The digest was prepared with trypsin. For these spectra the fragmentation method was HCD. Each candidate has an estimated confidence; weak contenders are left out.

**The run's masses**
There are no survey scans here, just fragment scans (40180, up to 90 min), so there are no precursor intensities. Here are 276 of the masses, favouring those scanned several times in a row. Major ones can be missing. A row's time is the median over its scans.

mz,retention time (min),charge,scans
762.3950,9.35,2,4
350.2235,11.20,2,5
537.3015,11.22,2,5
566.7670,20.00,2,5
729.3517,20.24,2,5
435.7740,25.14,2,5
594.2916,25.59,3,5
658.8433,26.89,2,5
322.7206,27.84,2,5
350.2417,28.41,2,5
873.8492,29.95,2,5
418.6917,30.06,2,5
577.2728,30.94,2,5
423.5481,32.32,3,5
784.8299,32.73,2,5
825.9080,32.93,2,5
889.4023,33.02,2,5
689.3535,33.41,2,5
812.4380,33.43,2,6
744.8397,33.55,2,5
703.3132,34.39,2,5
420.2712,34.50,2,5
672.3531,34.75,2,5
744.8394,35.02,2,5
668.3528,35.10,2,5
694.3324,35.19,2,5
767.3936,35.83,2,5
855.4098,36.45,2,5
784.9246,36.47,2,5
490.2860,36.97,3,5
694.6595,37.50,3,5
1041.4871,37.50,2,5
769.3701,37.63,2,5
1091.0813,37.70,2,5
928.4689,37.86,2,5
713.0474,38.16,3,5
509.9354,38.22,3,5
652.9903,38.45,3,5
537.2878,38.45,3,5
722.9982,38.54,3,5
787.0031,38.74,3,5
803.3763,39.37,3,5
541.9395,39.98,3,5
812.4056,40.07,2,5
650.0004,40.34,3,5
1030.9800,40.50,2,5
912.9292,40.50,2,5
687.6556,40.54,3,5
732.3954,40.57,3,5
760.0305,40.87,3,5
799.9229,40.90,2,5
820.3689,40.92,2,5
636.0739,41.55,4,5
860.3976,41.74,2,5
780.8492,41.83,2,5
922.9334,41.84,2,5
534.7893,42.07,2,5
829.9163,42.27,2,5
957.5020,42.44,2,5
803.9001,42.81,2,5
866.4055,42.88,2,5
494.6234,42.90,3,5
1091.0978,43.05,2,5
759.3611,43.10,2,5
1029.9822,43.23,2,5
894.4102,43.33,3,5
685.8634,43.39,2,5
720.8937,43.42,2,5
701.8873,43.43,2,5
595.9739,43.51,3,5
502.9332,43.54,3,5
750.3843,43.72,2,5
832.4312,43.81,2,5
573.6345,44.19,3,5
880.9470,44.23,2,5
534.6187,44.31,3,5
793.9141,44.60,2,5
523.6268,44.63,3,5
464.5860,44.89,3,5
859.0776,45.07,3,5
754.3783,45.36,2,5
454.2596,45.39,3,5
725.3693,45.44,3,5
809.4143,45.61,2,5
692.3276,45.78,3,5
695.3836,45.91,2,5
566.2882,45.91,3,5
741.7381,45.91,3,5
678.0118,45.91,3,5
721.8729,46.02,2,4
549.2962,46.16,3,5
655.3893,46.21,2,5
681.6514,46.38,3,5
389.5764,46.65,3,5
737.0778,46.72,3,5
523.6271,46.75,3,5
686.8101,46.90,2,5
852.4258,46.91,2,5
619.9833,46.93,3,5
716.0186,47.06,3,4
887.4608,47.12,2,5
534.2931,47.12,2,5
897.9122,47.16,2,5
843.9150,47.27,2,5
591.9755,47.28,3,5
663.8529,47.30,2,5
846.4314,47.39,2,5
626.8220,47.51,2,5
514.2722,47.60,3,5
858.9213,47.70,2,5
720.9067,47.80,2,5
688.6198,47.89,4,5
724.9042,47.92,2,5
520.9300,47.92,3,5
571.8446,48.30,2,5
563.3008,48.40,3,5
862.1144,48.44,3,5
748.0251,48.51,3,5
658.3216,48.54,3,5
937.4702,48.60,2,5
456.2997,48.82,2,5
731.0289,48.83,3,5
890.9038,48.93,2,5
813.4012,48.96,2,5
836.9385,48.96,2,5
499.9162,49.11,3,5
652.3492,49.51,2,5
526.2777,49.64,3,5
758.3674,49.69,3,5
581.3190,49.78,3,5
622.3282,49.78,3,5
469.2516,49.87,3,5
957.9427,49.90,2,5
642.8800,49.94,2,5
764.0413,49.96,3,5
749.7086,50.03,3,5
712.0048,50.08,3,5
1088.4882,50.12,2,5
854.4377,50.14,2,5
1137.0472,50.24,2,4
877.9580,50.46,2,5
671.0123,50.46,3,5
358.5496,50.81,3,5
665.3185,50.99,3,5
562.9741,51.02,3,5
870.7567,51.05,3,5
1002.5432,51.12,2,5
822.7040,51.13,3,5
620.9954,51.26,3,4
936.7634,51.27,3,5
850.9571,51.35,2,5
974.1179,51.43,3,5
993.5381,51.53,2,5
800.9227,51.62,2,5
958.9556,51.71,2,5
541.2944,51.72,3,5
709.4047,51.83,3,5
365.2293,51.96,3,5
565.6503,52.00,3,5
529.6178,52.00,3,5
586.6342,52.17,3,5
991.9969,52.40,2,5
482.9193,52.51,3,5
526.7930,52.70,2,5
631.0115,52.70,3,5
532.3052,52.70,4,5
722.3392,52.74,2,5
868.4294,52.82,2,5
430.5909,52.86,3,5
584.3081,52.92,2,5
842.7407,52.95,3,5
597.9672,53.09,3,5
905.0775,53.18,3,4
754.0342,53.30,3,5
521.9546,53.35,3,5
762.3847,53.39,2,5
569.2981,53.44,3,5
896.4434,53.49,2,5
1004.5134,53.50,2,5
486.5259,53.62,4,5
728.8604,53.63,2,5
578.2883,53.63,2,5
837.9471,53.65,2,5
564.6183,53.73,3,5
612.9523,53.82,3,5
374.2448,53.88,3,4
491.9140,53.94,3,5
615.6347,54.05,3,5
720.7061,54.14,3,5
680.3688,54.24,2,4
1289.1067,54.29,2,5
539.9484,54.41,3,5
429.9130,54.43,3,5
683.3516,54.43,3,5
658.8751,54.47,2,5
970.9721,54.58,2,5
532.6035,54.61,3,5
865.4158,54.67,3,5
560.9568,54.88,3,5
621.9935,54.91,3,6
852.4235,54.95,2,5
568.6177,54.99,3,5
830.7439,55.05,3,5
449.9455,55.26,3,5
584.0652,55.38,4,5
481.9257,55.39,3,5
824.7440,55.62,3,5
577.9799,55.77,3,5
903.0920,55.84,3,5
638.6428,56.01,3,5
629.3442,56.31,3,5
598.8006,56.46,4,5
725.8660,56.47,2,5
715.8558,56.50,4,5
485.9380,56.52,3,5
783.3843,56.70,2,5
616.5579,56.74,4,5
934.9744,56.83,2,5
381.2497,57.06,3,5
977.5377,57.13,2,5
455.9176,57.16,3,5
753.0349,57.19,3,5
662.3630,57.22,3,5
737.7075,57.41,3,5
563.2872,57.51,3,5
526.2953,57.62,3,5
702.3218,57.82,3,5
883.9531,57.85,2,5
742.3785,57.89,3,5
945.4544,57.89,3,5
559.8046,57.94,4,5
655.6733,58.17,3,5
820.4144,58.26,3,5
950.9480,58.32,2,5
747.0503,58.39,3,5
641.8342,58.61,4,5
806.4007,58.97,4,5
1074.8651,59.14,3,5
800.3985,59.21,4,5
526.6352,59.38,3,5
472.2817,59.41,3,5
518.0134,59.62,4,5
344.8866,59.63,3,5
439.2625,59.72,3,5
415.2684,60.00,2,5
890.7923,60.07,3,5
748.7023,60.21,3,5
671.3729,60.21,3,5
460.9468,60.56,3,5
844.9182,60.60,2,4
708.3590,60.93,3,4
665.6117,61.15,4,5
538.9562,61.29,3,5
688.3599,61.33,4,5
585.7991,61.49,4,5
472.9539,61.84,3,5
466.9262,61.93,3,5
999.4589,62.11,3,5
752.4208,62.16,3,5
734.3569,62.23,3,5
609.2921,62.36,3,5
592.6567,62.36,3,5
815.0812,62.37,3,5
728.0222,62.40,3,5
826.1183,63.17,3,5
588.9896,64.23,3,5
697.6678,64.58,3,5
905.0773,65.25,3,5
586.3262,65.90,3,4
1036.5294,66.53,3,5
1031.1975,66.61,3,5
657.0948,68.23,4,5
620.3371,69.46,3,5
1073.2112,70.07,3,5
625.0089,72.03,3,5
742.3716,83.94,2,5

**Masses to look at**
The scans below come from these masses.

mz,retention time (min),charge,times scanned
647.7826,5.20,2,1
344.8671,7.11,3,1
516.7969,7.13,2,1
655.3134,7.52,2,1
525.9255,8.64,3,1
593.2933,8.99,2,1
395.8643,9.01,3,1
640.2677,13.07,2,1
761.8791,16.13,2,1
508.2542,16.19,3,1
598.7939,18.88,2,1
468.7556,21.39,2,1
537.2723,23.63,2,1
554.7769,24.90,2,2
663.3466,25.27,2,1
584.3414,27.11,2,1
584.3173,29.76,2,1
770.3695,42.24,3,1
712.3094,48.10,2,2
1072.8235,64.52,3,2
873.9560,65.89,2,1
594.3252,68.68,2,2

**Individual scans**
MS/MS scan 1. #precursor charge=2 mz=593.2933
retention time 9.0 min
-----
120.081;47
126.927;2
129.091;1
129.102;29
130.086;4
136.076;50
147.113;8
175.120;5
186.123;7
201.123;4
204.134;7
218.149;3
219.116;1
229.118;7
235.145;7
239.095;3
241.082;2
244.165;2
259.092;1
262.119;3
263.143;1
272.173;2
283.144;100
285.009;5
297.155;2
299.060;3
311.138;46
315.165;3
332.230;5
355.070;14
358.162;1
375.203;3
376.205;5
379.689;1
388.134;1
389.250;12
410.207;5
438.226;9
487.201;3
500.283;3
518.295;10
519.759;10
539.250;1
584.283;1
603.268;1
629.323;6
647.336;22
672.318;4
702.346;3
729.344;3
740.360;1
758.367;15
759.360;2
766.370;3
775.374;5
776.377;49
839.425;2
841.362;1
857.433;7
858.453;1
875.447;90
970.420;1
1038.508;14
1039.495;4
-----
Likeliest peptide: FYVEEEGKGK
Match confidence: near certain, 99%
Runners-up: none in contention
Matched peaks: F immonium (120.08); y1-H2O (129.10); y1-NH3 (130.09); Y immonium (136.08); y1 (147.11); y2-H2O (186.12); int VE-CO (201.12); y2 (204.13); int VE (229.12); int EE-H2O (241.08); int EE (259.09); a2 (283.14); b2 (311.14); y6-H2O++ (315.17); y3 (332.23); int VEE (358.16); y7-H2O++ (379.69); int EEE (388.13); y4 (389.25); b3 (410.21); y8++ (438.23); int VEEE (487.20); y5-H2O (500.28); y5 (518.30); y9++ (519.76); b4 (539.25); parent-H2O++ (584.28); y6-H2O (629.32); y6 (647.34); y7-H2O (758.37); y7 (776.38); y8-H2O (857.43); y8 (875.45); y9 (1038.51)

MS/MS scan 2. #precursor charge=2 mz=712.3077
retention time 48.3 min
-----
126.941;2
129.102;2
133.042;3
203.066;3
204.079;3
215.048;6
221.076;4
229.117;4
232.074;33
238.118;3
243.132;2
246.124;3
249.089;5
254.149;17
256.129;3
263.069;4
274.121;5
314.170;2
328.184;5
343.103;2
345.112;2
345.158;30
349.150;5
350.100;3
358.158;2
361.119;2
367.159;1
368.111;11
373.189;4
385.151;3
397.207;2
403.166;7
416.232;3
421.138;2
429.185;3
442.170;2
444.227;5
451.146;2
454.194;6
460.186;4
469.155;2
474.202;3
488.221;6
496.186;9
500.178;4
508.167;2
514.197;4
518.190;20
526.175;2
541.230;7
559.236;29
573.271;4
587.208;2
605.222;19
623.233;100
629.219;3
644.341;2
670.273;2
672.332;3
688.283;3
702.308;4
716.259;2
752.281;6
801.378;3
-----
Likeliest peptide: AC[Carbamidomethyl]LVDLEPGTM[Oxidation]DS
Match confidence: near certain, 99%
Runners-up: none in contention
Matched peaks: C(cam) immonium (133.04); y2-H2O (203.07); a2 (204.08); y2 (221.08); int DL (229.12); b2 (232.07); int PGT-H2O (238.12); int LE (243.13); int C[Carbamidomethyl]L-CO (246.12); int TM[Oxidation] (249.09); int PGT (256.13); int M[Oxidation]D (263.07); int C[Carbamidomethyl]L (274.12); int LVD (328.18); b3 (345.16); y3-H2O (350.10); int DLE (358.16); y3 (368.11); int C[Carbamidomethyl]LV (373.19); int LEPG (397.21); int PGTM[Oxidation] (403.17); a4 (416.23); int GTM[Oxidation]D (421.14); b4 (444.23); y4-H2O (451.15); y4 (469.16); y5-H2O (508.17); int PGTM[Oxidation]D (518.19); y5 (526.18); y6-CH4SO (559.24); y6-H2O (605.22); y6 (623.23); a6 (644.34); b6 (672.33); y7 (752.28); b7 (801.38)

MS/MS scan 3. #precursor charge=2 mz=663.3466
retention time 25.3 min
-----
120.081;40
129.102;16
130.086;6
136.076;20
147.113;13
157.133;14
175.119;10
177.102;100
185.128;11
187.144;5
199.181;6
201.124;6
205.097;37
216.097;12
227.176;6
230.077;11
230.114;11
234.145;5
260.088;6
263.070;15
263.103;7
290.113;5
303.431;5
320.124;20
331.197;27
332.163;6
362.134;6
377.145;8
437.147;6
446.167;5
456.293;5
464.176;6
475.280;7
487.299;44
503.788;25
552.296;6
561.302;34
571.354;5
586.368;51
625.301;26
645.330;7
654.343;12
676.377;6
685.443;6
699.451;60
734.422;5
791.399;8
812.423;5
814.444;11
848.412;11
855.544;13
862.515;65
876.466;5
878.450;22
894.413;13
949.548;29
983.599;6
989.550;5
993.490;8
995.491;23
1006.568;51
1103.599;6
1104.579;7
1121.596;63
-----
Likeliest peptide: GFDGSYLVRPSK
Match confidence: near certain, 99%
Runners-up: none in contention
Matched peaks: F immonium (120.08); y1-H2O (129.10); y1-NH3 (130.09); Y immonium (136.08); y1 (147.11); a2 (177.10); b2 (205.10); y2 (234.15); int DGS (260.09); int FD (263.10); b3 (320.12); y3 (331.20); b4 (377.15); b5-H2O (446.17); b5 (464.18); y8++ (475.28); y4 (487.30); y9++ (503.79); y10-H2O++ (552.30); y10++ (561.30); y5 (586.37); parent-H2O++ (654.34); y6 (699.45); y7 (862.52); y8 (949.55); y9-NH3 (989.55); b9 (995.49); y9 (1006.57); y10-NH3 (1104.58); y10 (1121.60)

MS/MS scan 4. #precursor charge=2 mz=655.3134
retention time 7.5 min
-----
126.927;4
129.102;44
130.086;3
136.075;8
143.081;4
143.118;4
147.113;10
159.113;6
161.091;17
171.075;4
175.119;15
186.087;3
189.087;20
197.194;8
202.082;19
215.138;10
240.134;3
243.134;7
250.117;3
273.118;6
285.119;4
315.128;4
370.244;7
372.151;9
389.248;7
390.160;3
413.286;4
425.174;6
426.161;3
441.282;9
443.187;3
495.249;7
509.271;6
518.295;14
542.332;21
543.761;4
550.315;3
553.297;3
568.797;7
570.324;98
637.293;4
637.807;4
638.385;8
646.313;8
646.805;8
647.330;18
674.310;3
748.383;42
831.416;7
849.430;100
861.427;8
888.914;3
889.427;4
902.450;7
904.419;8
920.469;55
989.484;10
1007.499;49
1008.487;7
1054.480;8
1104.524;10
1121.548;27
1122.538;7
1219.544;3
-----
Likeliest peptide: TSNSATTEETIR
Match confidence: near certain, 99%
Runners-up: none in contention
Matched peaks: a2 (161.09); b2-H2O (171.08); y1 (175.12); b2 (189.09); int SN (202.08); int TI (215.14); int NSA (273.12); b3-H2O (285.12); b4-H2O (372.15); y3 (389.25); b4 (390.16); b5-H2O (443.19); y9-H2O++ (495.25); y4 (518.30); parent-H2O++ (646.31); parent-NH3++ (646.81); y5 (647.33); y6 (748.38); y7-H2O (831.42); y7 (849.43); y8-H2O (902.45); y8 (920.47); y9-H2O (989.48); y9 (1007.50); y10-NH3 (1104.52); y10 (1121.55)

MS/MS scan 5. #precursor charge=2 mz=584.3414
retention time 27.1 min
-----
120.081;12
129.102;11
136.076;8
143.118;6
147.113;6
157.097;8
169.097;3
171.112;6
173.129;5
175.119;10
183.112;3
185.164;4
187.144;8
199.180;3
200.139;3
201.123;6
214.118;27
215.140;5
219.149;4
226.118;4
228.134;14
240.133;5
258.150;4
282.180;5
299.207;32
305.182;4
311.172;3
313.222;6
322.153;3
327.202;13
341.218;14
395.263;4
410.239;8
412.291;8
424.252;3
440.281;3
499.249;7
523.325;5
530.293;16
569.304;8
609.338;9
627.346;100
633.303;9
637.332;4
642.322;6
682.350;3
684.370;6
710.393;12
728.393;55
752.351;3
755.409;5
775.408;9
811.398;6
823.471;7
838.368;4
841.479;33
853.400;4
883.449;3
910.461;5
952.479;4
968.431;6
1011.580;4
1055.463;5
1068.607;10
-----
Likeliest peptide: VGGLLTPPQGTK
Match confidence: near certain, 99%
Runners-up: none in contention
Matched peaks: a2 (129.10); int GL-CO (143.12); y1 (147.11); b2 (157.10); int GL (171.11); int LT-CO (187.14); b3 (214.12); int LT (215.14); int PQ (226.12); int GGL (228.13); a4 (299.21); y3 (305.18); b4 (327.20); int GGLL (341.22); b6-H2O (523.33); y5 (530.29); y6-H2O (609.34); y6 (627.35); y7 (728.39); y8-H2O (823.47); y8 (841.48); y10 (1011.58); y11 (1068.61)

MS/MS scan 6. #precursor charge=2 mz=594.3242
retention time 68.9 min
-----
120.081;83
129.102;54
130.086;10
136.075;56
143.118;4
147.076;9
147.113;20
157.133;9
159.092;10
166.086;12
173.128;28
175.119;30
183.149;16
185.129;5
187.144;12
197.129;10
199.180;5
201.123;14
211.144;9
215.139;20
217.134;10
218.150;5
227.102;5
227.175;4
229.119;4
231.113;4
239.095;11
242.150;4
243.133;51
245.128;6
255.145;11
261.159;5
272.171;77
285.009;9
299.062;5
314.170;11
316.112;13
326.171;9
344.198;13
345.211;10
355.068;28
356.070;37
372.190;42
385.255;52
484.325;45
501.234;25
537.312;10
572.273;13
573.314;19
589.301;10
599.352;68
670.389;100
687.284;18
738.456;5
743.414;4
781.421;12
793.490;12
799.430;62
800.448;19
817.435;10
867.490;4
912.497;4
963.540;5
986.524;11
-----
Likeliest peptide: QFLEADVLPR
Match confidence: near certain, 99%
Runners-up: none in contention
Matched peaks: F immonium (120.08); y1 (175.12); int LP-CO (183.15); int LP (211.14); int LE-CO (215.14); int LE (243.13); y2-NH3 (255.15); int FL (261.16); y2 (272.17); int LEA (314.17); int EAD (316.11); b3-NH3 (372.19); y3 (385.26); y4 (484.33); b4-NH3 (501.23); b5-NH3 (572.27); b5 (589.30); y5 (599.35); y6 (670.39); y7-H2O (781.42); y7 (799.43)

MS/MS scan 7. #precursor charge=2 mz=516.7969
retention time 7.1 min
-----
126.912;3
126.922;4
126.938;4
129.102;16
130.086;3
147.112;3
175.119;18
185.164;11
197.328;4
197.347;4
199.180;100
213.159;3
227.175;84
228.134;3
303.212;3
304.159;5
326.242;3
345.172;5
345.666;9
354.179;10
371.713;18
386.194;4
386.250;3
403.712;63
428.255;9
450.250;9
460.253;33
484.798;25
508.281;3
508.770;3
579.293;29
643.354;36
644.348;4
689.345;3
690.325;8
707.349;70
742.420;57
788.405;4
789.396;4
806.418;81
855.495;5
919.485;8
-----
Likeliest peptide: LLVQEM[Oxidation]KR
Match confidence: near certain, 99%
Runners-up: none in contention
Matched peaks: y1 (175.12); int LV-CO (185.16); a2 (199.18); int LV (213.16); b2 (227.18); int VQ (228.13); y2 (303.21); b3 (326.24); y5-H2O++ (345.17); y5-NH3++ (345.67); y5++ (354.18); y6-CH4SO++ (371.71); y3-CH4SO (386.25); y6++ (403.71); y7-CH4SO++ (428.26); y3 (450.25); y7++ (460.25); parent-CH4SO++ (484.80); parent-NH3++ (508.28); y4 (579.29); y5-CH4SO (643.35); y5-H2O (689.35); y5-NH3 (690.33); y5 (707.35); y6-CH4SO (742.42); y6-H2O (788.41); y6-NH3 (789.40); y6 (806.42)

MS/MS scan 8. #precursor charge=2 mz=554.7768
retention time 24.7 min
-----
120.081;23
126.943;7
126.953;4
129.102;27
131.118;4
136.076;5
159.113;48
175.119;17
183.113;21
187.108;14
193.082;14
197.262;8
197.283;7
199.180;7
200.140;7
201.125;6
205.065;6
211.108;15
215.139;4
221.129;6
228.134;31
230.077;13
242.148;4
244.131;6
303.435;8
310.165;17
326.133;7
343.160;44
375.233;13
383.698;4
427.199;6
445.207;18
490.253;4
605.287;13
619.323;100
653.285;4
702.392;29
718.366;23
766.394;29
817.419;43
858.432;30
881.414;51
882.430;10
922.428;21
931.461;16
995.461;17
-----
Likeliest peptide: LNDFPM[Oxidation]TVR
Match confidence: near certain, 99%
Runners-up: none in contention
Matched peaks: F immonium (120.08); y1 (175.12); int TV-H2O (183.11); a2 (200.14); int TV (201.13); b2-NH3 (211.11); b2 (228.13); int ND (230.08); y5++ (310.17); b3-NH3 (326.13); b3 (343.16); y3 (375.23); y6++ (383.70); y5 (619.32); y6-CH4SO (702.39); y6 (766.39); y7-CH4SO (817.42); y7 (881.41); y8-CH4SO (931.46); y8 (995.46)

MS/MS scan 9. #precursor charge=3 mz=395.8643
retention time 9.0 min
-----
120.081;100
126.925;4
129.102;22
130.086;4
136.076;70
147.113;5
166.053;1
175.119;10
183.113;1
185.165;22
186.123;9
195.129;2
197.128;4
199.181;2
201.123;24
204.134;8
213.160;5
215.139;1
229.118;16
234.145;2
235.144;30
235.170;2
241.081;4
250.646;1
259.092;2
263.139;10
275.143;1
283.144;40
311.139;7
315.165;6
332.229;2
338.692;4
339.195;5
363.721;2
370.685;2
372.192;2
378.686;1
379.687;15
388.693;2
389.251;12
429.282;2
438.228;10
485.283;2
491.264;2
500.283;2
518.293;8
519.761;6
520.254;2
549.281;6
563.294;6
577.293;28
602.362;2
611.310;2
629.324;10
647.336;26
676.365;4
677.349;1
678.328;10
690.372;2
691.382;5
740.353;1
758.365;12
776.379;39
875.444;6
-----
Same neutral mass as scan 1, at another charge and at about the same time. Recurring here: scan 1's y3, y4, y5, y6, y7, y8, y8++ and y9++.
Likeliest peptide: FYVEEEGKGK
Match confidence: near certain, 99%
Runners-up: none in contention
Matched peaks: F immonium (120.08); y1-H2O (129.10); y1-NH3 (130.09); Y immonium (136.08); y1 (147.11); y2-H2O (186.12); y4++ (195.13); int VE-CO (201.12); y2 (204.13); int VE (229.12); int YV-CO (235.14); int EE-H2O (241.08); y5-H2O++ (250.65); int EE (259.09); int YV (263.14); a2 (283.14); b2 (311.14); y6-H2O++ (315.17); y3 (332.23); y7-H2O++ (379.69); y7++ (388.69); y4 (389.25); y8++ (438.23); y5-H2O (500.28); y5 (518.29); y9++ (519.76); y6-H2O (629.32); y6 (647.34); y7-H2O (758.37); y7 (776.38); y8 (875.44)

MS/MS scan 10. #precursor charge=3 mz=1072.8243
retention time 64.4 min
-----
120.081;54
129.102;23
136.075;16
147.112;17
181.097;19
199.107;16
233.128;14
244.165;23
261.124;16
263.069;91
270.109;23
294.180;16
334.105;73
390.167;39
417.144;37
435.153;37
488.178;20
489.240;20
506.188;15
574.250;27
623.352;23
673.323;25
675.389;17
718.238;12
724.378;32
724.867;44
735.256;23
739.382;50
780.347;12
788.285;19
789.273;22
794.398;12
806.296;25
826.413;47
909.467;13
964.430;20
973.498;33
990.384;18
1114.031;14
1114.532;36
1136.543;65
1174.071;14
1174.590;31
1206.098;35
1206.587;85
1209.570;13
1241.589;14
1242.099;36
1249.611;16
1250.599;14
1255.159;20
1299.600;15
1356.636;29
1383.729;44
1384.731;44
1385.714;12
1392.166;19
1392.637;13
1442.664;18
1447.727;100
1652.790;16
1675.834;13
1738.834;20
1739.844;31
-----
Likeliest peptide: M[Oxidation]DATANDAPSPYEVSGFPTIYFSPM[Oxidation]YGKK
Match confidence: near certain, 99%
Runners-up: none in contention
Matched peaks: F immonium (120.08); y1-H2O (129.10); Y immonium (136.08); y1 (147.11); int PT-H2O (181.10); int PT (199.11); int PY-CO (233.13); int PY (261.12); b2 (263.07); b3-CH4SO (270.11); b3 (334.11); int PYE (390.17); b4-H2O (417.14); b4 (435.15); b5-H2O (488.18); b5 (506.19); int PSPYE (574.25); int PSPYEV (673.32); b7-NH3 (718.24); y12++ (724.38); b7 (735.26); y6 (739.38); b8-H2O (788.29); b8-NH3 (789.27); b8 (806.30); y7 (826.41); y8 (973.50); b10 (990.38); y19++ (1114.03); y19++ isotope (1114.53); y9 (1136.54); y21++ (1206.10); y22++ (1241.59); y22++ isotope (1242.10); y10 (1249.61); y12-CH4SO (1383.73); y12-CH4SO isotope (1384.73); y12 (1447.73); y15 (1738.83); y15 isotope (1739.84)

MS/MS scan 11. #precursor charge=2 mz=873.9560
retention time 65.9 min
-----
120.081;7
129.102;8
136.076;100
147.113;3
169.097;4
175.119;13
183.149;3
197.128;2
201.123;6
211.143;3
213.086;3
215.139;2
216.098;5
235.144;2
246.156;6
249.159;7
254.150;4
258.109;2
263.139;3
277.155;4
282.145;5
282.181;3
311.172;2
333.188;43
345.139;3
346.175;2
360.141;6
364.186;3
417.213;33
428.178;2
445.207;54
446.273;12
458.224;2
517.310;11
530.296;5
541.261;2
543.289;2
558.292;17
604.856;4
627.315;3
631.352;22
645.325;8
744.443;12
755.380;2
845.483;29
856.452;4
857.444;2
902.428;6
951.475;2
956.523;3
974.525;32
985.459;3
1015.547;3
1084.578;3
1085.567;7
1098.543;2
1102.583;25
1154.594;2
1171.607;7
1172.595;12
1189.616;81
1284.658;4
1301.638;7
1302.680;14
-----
Likeliest peptide: [Gln->pyro-Glu]-QGIYLSQETLNAISAR
Match confidence: near certain, 99%
Runners-up: none in contention
Matched peaks: Y immonium (136.08); y1 (175.12); int TL-H2O (197.13); int LS (201.12); int TL (215.14); int SQ (216.10); y2 (246.16); int IY-CO (249.16); a3 (254.15); int QE (258.11); int IY (277.16); b3 (282.15); y3 (333.19); int SQE (345.14); int YLS-H2O (346.18); int YLS (364.19); a4 (417.21); b4-NH3 (428.18); b4 (445.21); y4 (446.27); int LSQE (458.22); y5 (517.31); a5 (530.30); b5-NH3 (541.26); b5 (558.29); b6-H2O (627.32); y6 (631.35); b6 (645.33); y7 (744.44); y8 (845.48); b8 (902.43); y9-H2O (956.52); y9 (974.53); b9-H2O (985.46); y10-H2O (1084.58); y10-NH3 (1085.57); b10-H2O (1098.54); y10 (1102.58); y11-H2O (1171.61); y11-NH3 (1172.60); y11 (1189.62); b12 (1301.64)

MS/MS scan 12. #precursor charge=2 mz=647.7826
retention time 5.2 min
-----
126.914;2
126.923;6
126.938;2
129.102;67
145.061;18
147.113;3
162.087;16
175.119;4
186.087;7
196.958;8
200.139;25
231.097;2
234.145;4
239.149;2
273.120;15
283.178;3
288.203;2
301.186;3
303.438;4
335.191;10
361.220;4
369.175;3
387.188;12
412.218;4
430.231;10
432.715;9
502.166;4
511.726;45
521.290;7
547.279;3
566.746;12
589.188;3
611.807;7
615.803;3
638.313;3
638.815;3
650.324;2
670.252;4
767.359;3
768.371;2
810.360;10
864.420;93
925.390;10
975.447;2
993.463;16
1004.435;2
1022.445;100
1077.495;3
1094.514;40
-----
Likeliest peptide: SGQPDC[Carbamidomethyl]ESVTSK
Match confidence: near certain, 99%
Runners-up: none in contention
Matched peaks: y1-H2O (129.10); b2 (145.06); y1 (147.11); y2 (234.15); b3 (273.12); y3 (335.19); y9++ (511.73); y5 (521.29); y10-H2O++ (566.75); int PDC[Carbamidomethyl]ES (589.19); y6 (650.32); y7 (810.36); y8 (925.39); y9-H2O (1004.44); y9 (1022.45)

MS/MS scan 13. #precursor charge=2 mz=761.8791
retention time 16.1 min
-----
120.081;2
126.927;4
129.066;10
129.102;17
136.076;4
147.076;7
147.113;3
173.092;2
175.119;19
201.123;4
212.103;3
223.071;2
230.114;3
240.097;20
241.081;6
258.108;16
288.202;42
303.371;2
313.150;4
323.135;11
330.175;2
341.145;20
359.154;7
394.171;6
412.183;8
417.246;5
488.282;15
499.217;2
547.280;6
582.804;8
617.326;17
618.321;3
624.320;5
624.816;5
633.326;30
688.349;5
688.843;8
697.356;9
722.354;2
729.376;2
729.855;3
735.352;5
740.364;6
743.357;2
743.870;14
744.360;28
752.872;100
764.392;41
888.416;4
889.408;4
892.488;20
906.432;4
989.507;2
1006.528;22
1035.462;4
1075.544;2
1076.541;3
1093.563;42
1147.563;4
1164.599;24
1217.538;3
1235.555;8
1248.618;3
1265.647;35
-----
Likeliest peptide: EQTASNKFEAEIR
Match confidence: near certain, 99%
Runners-up: none in contention
Matched peaks: F immonium (120.08); int TA (173.09); y1 (175.12); a2 (230.11); b2-H2O (240.10); b2-NH3 (241.08); b2 (258.11); y2 (288.20); int SNK (330.18); b3-H2O (341.15); b3 (359.15); b4-H2O (412.18); y3 (417.25); y4 (488.28); b5-H2O (499.22); y9++ (547.28); y10++ (582.80); y5 (617.33); y11-H2O++ (624.32); y11-NH3++ (624.82); y11++ (633.33); y12-H2O++ (688.35); y12-NH3++ (688.84); y12++ (697.36); parent-H2O++ (752.87); y6 (764.39); b8-H2O (888.42); b8-NH3 (889.41); y7 (892.49); b8 (906.43); y8-NH3 (989.51); y8 (1006.53); y9-H2O (1075.54); y9-NH3 (1076.54); y9 (1093.56); y10-NH3 (1147.56); y10 (1164.60); b11-H2O (1217.54); b11 (1235.56); y11-NH3 (1248.62); y11 (1265.65)

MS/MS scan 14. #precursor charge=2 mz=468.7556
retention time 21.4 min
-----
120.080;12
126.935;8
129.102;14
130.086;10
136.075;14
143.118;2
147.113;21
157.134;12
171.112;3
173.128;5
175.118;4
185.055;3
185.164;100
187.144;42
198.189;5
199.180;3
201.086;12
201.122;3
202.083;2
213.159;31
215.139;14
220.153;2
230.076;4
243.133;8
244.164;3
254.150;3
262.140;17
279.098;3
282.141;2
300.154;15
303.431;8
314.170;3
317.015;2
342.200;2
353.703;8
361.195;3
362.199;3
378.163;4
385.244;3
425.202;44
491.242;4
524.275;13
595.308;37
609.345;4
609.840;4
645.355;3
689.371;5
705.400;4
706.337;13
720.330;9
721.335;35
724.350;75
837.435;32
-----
Likeliest peptide: VLEAVYDK
Match confidence: near certain, 99%
Runners-up: none in contention
Matched peaks: y1-H2O (129.10); y1-NH3 (130.09); Y immonium (136.08); int AV-CO (143.12); y1 (147.11); int AV (171.11); a2 (185.16); int EA (201.09); b2 (213.16); int LE-CO (215.14); int LE (243.13); y2 (262.14); int YD (279.10); int EAV (300.15); int LEA (314.17); b3 (342.20); int VYD (378.16); y3 (425.20); y4 (524.28); y5 (595.31); y6-H2O (706.34); y6 (724.35); y7 (837.44)

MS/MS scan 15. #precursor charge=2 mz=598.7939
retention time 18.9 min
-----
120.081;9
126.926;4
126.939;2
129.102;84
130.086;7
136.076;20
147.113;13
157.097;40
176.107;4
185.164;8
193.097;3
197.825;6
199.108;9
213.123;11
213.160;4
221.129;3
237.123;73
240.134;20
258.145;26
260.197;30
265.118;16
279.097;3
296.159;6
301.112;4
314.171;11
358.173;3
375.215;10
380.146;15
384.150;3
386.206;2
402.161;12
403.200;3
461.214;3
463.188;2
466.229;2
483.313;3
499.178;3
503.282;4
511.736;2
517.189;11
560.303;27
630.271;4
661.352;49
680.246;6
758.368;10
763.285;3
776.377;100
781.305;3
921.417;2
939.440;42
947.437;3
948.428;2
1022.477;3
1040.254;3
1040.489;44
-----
Likeliest peptide: GVTYDTGGADIK
Match confidence: near certain, 99%
Runners-up: none in contention
Matched peaks: a2 (129.10); y1-NH3 (130.09); Y immonium (136.08); y1 (147.11); b2 (157.10); int TY-CO (237.12); b3-H2O (240.13); b3 (258.15); y2 (260.20); int TY (265.12); int YD (279.10); int GGAD (301.11); int TYD (380.15); b4-H2O (403.20); y9-H2O++ (461.21); y5 (503.28); y6 (560.30); y7 (661.35); y8-H2O (758.37); y8 (776.38); y9 (939.44); y10-H2O (1022.48); y10 (1040.49)

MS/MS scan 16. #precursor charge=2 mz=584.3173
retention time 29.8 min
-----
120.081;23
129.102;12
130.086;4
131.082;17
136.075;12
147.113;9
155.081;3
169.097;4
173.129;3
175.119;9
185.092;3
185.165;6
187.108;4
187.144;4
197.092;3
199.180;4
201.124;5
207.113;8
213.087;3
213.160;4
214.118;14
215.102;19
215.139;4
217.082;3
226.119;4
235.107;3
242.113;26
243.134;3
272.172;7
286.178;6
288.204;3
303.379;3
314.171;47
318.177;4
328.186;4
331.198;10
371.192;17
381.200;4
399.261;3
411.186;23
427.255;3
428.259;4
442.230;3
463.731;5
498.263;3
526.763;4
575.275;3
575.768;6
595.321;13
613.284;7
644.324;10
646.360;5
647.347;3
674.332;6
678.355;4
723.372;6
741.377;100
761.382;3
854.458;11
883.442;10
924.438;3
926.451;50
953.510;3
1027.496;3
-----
Likeliest peptide: VDVLPPTDPSK
Match confidence: near certain, 99%
Runners-up: none in contention
Matched peaks: y1-H2O (129.10); y1-NH3 (130.09); y1 (147.11); int PS (185.09); int VL-CO (185.17); a2 (187.11); b2-H2O (197.09); int DP (213.09); int VL (213.16); b2 (215.10); int TD (217.08); a3 (286.18); b3 (314.17); int DVL (328.19); y3 (331.20); y7++ (371.19); a4 (399.26); int PPTD (411.19); b4 (427.26); y6 (644.32); y7-H2O (723.37); y7 (741.38); y8 (854.46)

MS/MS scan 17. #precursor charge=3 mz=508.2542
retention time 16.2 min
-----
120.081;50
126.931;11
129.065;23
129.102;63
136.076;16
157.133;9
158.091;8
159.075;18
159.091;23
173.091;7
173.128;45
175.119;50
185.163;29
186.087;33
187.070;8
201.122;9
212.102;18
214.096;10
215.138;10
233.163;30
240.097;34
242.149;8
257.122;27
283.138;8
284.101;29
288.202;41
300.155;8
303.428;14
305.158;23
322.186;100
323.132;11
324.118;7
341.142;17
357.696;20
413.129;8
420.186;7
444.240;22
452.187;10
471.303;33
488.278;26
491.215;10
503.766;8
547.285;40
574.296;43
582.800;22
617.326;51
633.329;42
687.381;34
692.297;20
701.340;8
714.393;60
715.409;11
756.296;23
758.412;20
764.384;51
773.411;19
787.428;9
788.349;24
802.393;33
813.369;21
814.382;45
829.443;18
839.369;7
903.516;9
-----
Same neutral mass as scan 13, in a different charge state and at about the same time. Recurring here: scan 13's y1, y2, y4, y5, y6, y9++, y10++ and y11++.
Likeliest peptide: EQTASNKFEAEIR
Match confidence: near certain, 99%
Runners-up: none in contention
Matched peaks: F immonium (120.08); y1-NH3 (158.09); y1 (175.12); b2-H2O (240.10); y2 (288.20); b3-H2O (341.14); y4 (488.28); y8++ (503.77); y9++ (547.29); y10-NH3++ (574.30); y10++ (582.80); y5 (617.33); y11++ (633.33); y6 (764.38)

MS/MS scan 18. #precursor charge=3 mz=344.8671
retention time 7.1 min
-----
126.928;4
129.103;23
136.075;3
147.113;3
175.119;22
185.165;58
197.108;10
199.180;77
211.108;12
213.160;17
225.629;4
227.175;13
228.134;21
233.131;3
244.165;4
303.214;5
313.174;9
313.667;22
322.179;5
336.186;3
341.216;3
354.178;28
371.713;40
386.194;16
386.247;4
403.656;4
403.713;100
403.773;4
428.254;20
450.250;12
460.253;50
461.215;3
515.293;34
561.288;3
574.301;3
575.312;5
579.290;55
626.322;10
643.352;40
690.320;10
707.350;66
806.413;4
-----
The same neutral mass as scan 7, at another charge and at about the same time. Shared peaks include scan 7's y2, y3, y4, y5, y5++, y6, y6++ and y7++.
Likeliest peptide: LLVQEM[Oxidation]KR
Match confidence: near certain, 99%
Runners-up: none in contention
Matched peaks: y1 (175.12); int LV-CO (185.17); a2 (199.18); int LV (213.16); y3++ (225.63); b2 (227.18); int VQ (228.13); y2 (303.21); y5-CH4SO++ (322.18); int LVQ (341.22); y5++ (354.18); y6-CH4SO++ (371.71); y6++ (403.71); y7-CH4SO++ (428.25); y3 (450.25); y7++ (460.25); y4-CH4SO (515.29); y4 (579.29); y5-CH4SO (643.35); y5-NH3 (690.32); y5 (707.35); y6 (806.41)

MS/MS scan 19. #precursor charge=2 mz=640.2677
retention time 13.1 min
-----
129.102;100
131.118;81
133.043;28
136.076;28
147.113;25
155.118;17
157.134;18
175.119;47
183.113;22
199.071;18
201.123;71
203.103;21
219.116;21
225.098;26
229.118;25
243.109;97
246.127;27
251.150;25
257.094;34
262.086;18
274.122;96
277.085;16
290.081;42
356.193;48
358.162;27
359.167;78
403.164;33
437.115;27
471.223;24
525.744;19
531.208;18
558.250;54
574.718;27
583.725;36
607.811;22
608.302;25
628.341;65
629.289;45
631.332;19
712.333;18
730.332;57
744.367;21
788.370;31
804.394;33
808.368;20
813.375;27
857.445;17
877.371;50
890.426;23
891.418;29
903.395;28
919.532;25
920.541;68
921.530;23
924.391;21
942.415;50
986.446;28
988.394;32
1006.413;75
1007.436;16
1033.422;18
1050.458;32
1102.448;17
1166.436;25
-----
Likeliest peptide: IC[Carbamidomethyl]EM[Oxidation]TASDIHS
Match confidence: near certain, 99%
Runners-up: none in contention
Matched peaks: C(cam) immonium (133.04); y2-H2O (225.10); y2 (243.11); a2 (246.13); b2 (274.12); y3 (356.19); b3 (403.16); int C[Carbamidomethyl]EM[Oxidation] (437.12); y4 (471.22); y5 (558.25); y10-H2O++ (574.72); y10++ (583.73); y6 (629.29); y7 (730.33); y8-CH4SO (813.38); y8 (877.37); y9-CH4SO (942.42); y9-H2O (988.39); y9 (1006.41); y10-CH4SO (1102.45); y10 (1166.44)

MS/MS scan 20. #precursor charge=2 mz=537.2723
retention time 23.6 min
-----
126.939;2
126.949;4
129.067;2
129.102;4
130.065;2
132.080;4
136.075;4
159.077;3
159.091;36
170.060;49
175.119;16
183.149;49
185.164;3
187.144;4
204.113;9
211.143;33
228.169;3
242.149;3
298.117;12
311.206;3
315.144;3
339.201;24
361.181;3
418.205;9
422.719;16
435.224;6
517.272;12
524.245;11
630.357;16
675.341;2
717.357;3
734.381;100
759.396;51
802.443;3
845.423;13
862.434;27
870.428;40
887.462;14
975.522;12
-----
Likeliest peptide: WQELVNER
Match confidence: near certain, 99%
Runners-up: none in contention
Matched peaks: W immonium (159.09); y1 (175.12); b2-NH3 (298.12); b2 (315.14); y3 (418.21); y7-H2O++ (435.22); y4 (517.27); y5 (630.36); y6 (759.40); y7-NH3 (870.43); y7 (887.46)

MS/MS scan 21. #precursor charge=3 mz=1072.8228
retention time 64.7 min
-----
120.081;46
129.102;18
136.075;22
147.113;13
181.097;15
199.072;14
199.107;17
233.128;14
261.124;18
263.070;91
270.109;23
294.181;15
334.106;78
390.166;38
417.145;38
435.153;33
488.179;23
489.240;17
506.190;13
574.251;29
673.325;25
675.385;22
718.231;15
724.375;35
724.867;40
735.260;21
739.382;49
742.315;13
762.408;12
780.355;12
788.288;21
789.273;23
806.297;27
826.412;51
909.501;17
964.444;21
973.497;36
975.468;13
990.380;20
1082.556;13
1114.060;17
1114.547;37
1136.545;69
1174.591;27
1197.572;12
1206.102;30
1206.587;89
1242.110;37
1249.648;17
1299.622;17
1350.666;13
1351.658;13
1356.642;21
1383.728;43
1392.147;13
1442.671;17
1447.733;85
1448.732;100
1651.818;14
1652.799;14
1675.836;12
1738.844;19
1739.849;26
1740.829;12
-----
Same precursor as scan 10 and at about the same time. Recurring here: that scan's y1, y6, y7, y9, y12, y12++, y15 and y21++.
Likeliest peptide: M[Oxidation]DATANDAPSPYEVSGFPTIYFSPM[Oxidation]YGKK
Match confidence: near certain, 99%
Runners-up: none in contention
Matched peaks: F immonium (120.08); y1-H2O (129.10); Y immonium (136.08); y1 (147.11); int PT-H2O (181.10); b2-CH4SO (199.07); int PT (199.11); int PY-CO (233.13); int PY (261.12); b2 (263.07); b3-CH4SO (270.11); b3 (334.11); int PYE (390.17); b4-H2O (417.15); b4 (435.15); b5-H2O (488.18); b5 (506.19); int PSPYE (574.25); y6-CH4SO (675.39); b7-NH3 (718.23); y12++ (724.38); b7 (735.26); y6 (739.38); b8-H2O (788.29); b8-NH3 (789.27); b8 (806.30); y7 (826.41); y17-NH3++ (975.47); b10 (990.38); y19++ (1114.06); y9 (1136.55); y21-NH3++ (1197.57); y21++ (1206.10); y11 (1350.67); y11 isotope (1351.66); y12-CH4SO (1383.73); y12 (1447.73); y12 isotope (1448.73); y14 (1651.82); y15 (1738.84); y15 isotope (1739.85)

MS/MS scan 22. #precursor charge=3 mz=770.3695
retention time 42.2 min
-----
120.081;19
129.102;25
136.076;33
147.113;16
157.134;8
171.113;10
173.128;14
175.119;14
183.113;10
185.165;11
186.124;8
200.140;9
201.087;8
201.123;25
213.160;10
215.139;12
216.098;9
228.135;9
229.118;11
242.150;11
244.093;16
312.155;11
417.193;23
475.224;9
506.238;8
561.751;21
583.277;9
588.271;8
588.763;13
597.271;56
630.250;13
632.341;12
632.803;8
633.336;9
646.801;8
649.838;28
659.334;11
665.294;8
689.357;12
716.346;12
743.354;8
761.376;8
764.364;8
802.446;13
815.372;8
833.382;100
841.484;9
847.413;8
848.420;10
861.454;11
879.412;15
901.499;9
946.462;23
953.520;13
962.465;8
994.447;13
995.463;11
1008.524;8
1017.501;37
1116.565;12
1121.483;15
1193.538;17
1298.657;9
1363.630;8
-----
Likeliest peptide: ARGM[Oxidation]NLGYDQAVALPAM[Oxidation]QADGK
Match confidence: near certain, 99%
Runners-up: none in contention
Matched peaks: y1-H2O (129.10); Y immonium (136.08); y1 (147.11); int LG (171.11); y2-H2O (186.12); int NL-CO (200.14); int DQ-CO (216.10); int NL (228.14); int AVA (242.15); int DQ (244.09); y8++ (417.19); b10++ (561.75); b11-H2O++ (588.27); b11-NH3++ (588.76); b11++ (597.27); int PAM[Oxidation]QAD (630.25); b12++ (646.80); b6 (659.33); y6 (665.29); b7 (716.35); parent-H2O+++ (764.36); y8-H2O (815.37); y8 (833.38); b8 (879.41); y9 (946.46); b9 (994.45); y10 (1017.50); y11 (1116.57); b11 (1193.54); y13-NH3 (1298.66); b13 (1363.63)

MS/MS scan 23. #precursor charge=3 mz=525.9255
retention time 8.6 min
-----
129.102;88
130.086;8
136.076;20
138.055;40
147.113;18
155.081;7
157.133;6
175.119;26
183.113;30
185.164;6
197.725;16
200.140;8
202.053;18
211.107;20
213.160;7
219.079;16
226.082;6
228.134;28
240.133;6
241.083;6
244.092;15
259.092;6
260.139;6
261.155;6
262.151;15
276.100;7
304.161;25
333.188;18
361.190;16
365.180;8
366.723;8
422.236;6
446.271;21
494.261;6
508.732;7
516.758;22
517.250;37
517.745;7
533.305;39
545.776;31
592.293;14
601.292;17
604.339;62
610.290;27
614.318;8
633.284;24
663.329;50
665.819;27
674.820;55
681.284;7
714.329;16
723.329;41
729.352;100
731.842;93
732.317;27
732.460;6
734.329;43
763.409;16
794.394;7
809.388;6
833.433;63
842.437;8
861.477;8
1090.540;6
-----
Likeliest peptide: LNEENDEKASLASR
Match confidence: near certain, 99%
Runners-up: none in contention
Matched peaks: y1 (175.12); a2 (200.14); b2-NH3 (211.11); b2 (228.13); y2 (262.15); y3 (333.19); y7++ (366.72); y8-H2O++ (422.24); y4 (446.27); y5 (533.31); y10++ (545.78); y11-H2O++ (601.29); y6 (604.34); y12-H2O++ (665.82); y12++ (674.82); y13-NH3++ (723.33); y13++ (731.84); y8 (861.48); y10 (1090.54)

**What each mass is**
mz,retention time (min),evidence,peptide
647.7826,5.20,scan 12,SGQPDC[Carbamidomethyl]ESVTSK
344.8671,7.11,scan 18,LLVQEM[Oxidation]KR
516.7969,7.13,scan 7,LLVQEM[Oxidation]KR
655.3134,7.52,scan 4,TSNSATTEETIR
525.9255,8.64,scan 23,LNEENDEKASLASR
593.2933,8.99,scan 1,FYVEEEGKGK
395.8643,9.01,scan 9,FYVEEEGKGK
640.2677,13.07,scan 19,IC[Carbamidomethyl]EM[Oxidation]TASDIHS
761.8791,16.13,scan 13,EQTASNKFEAEIR
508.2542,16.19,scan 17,EQTASNKFEAEIR
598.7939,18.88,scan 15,GVTYDTGGADIK
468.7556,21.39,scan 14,VLEAVYDK
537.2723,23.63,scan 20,WQELVNER
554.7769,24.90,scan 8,LNDFPM[Oxidation]TVR
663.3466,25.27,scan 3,GFDGSYLVRPSK
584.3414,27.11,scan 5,VGGLLTPPQGTK
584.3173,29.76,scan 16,VDVLPPTDPSK
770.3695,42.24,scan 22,ARGM[Oxidation]NLGYDQAVALPAM[Oxidation]QADGK
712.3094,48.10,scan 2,AC[Carbamidomethyl]LVDLEPGTM[Oxidation]DS
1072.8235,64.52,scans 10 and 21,M[Oxidation]DATANDAPSPYEVSGFPTIYFSPM[Oxidation]YGKK
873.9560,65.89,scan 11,[Gln->pyro-Glu]-QGIYLSQETLNAISAR
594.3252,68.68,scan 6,QFLEADVLPR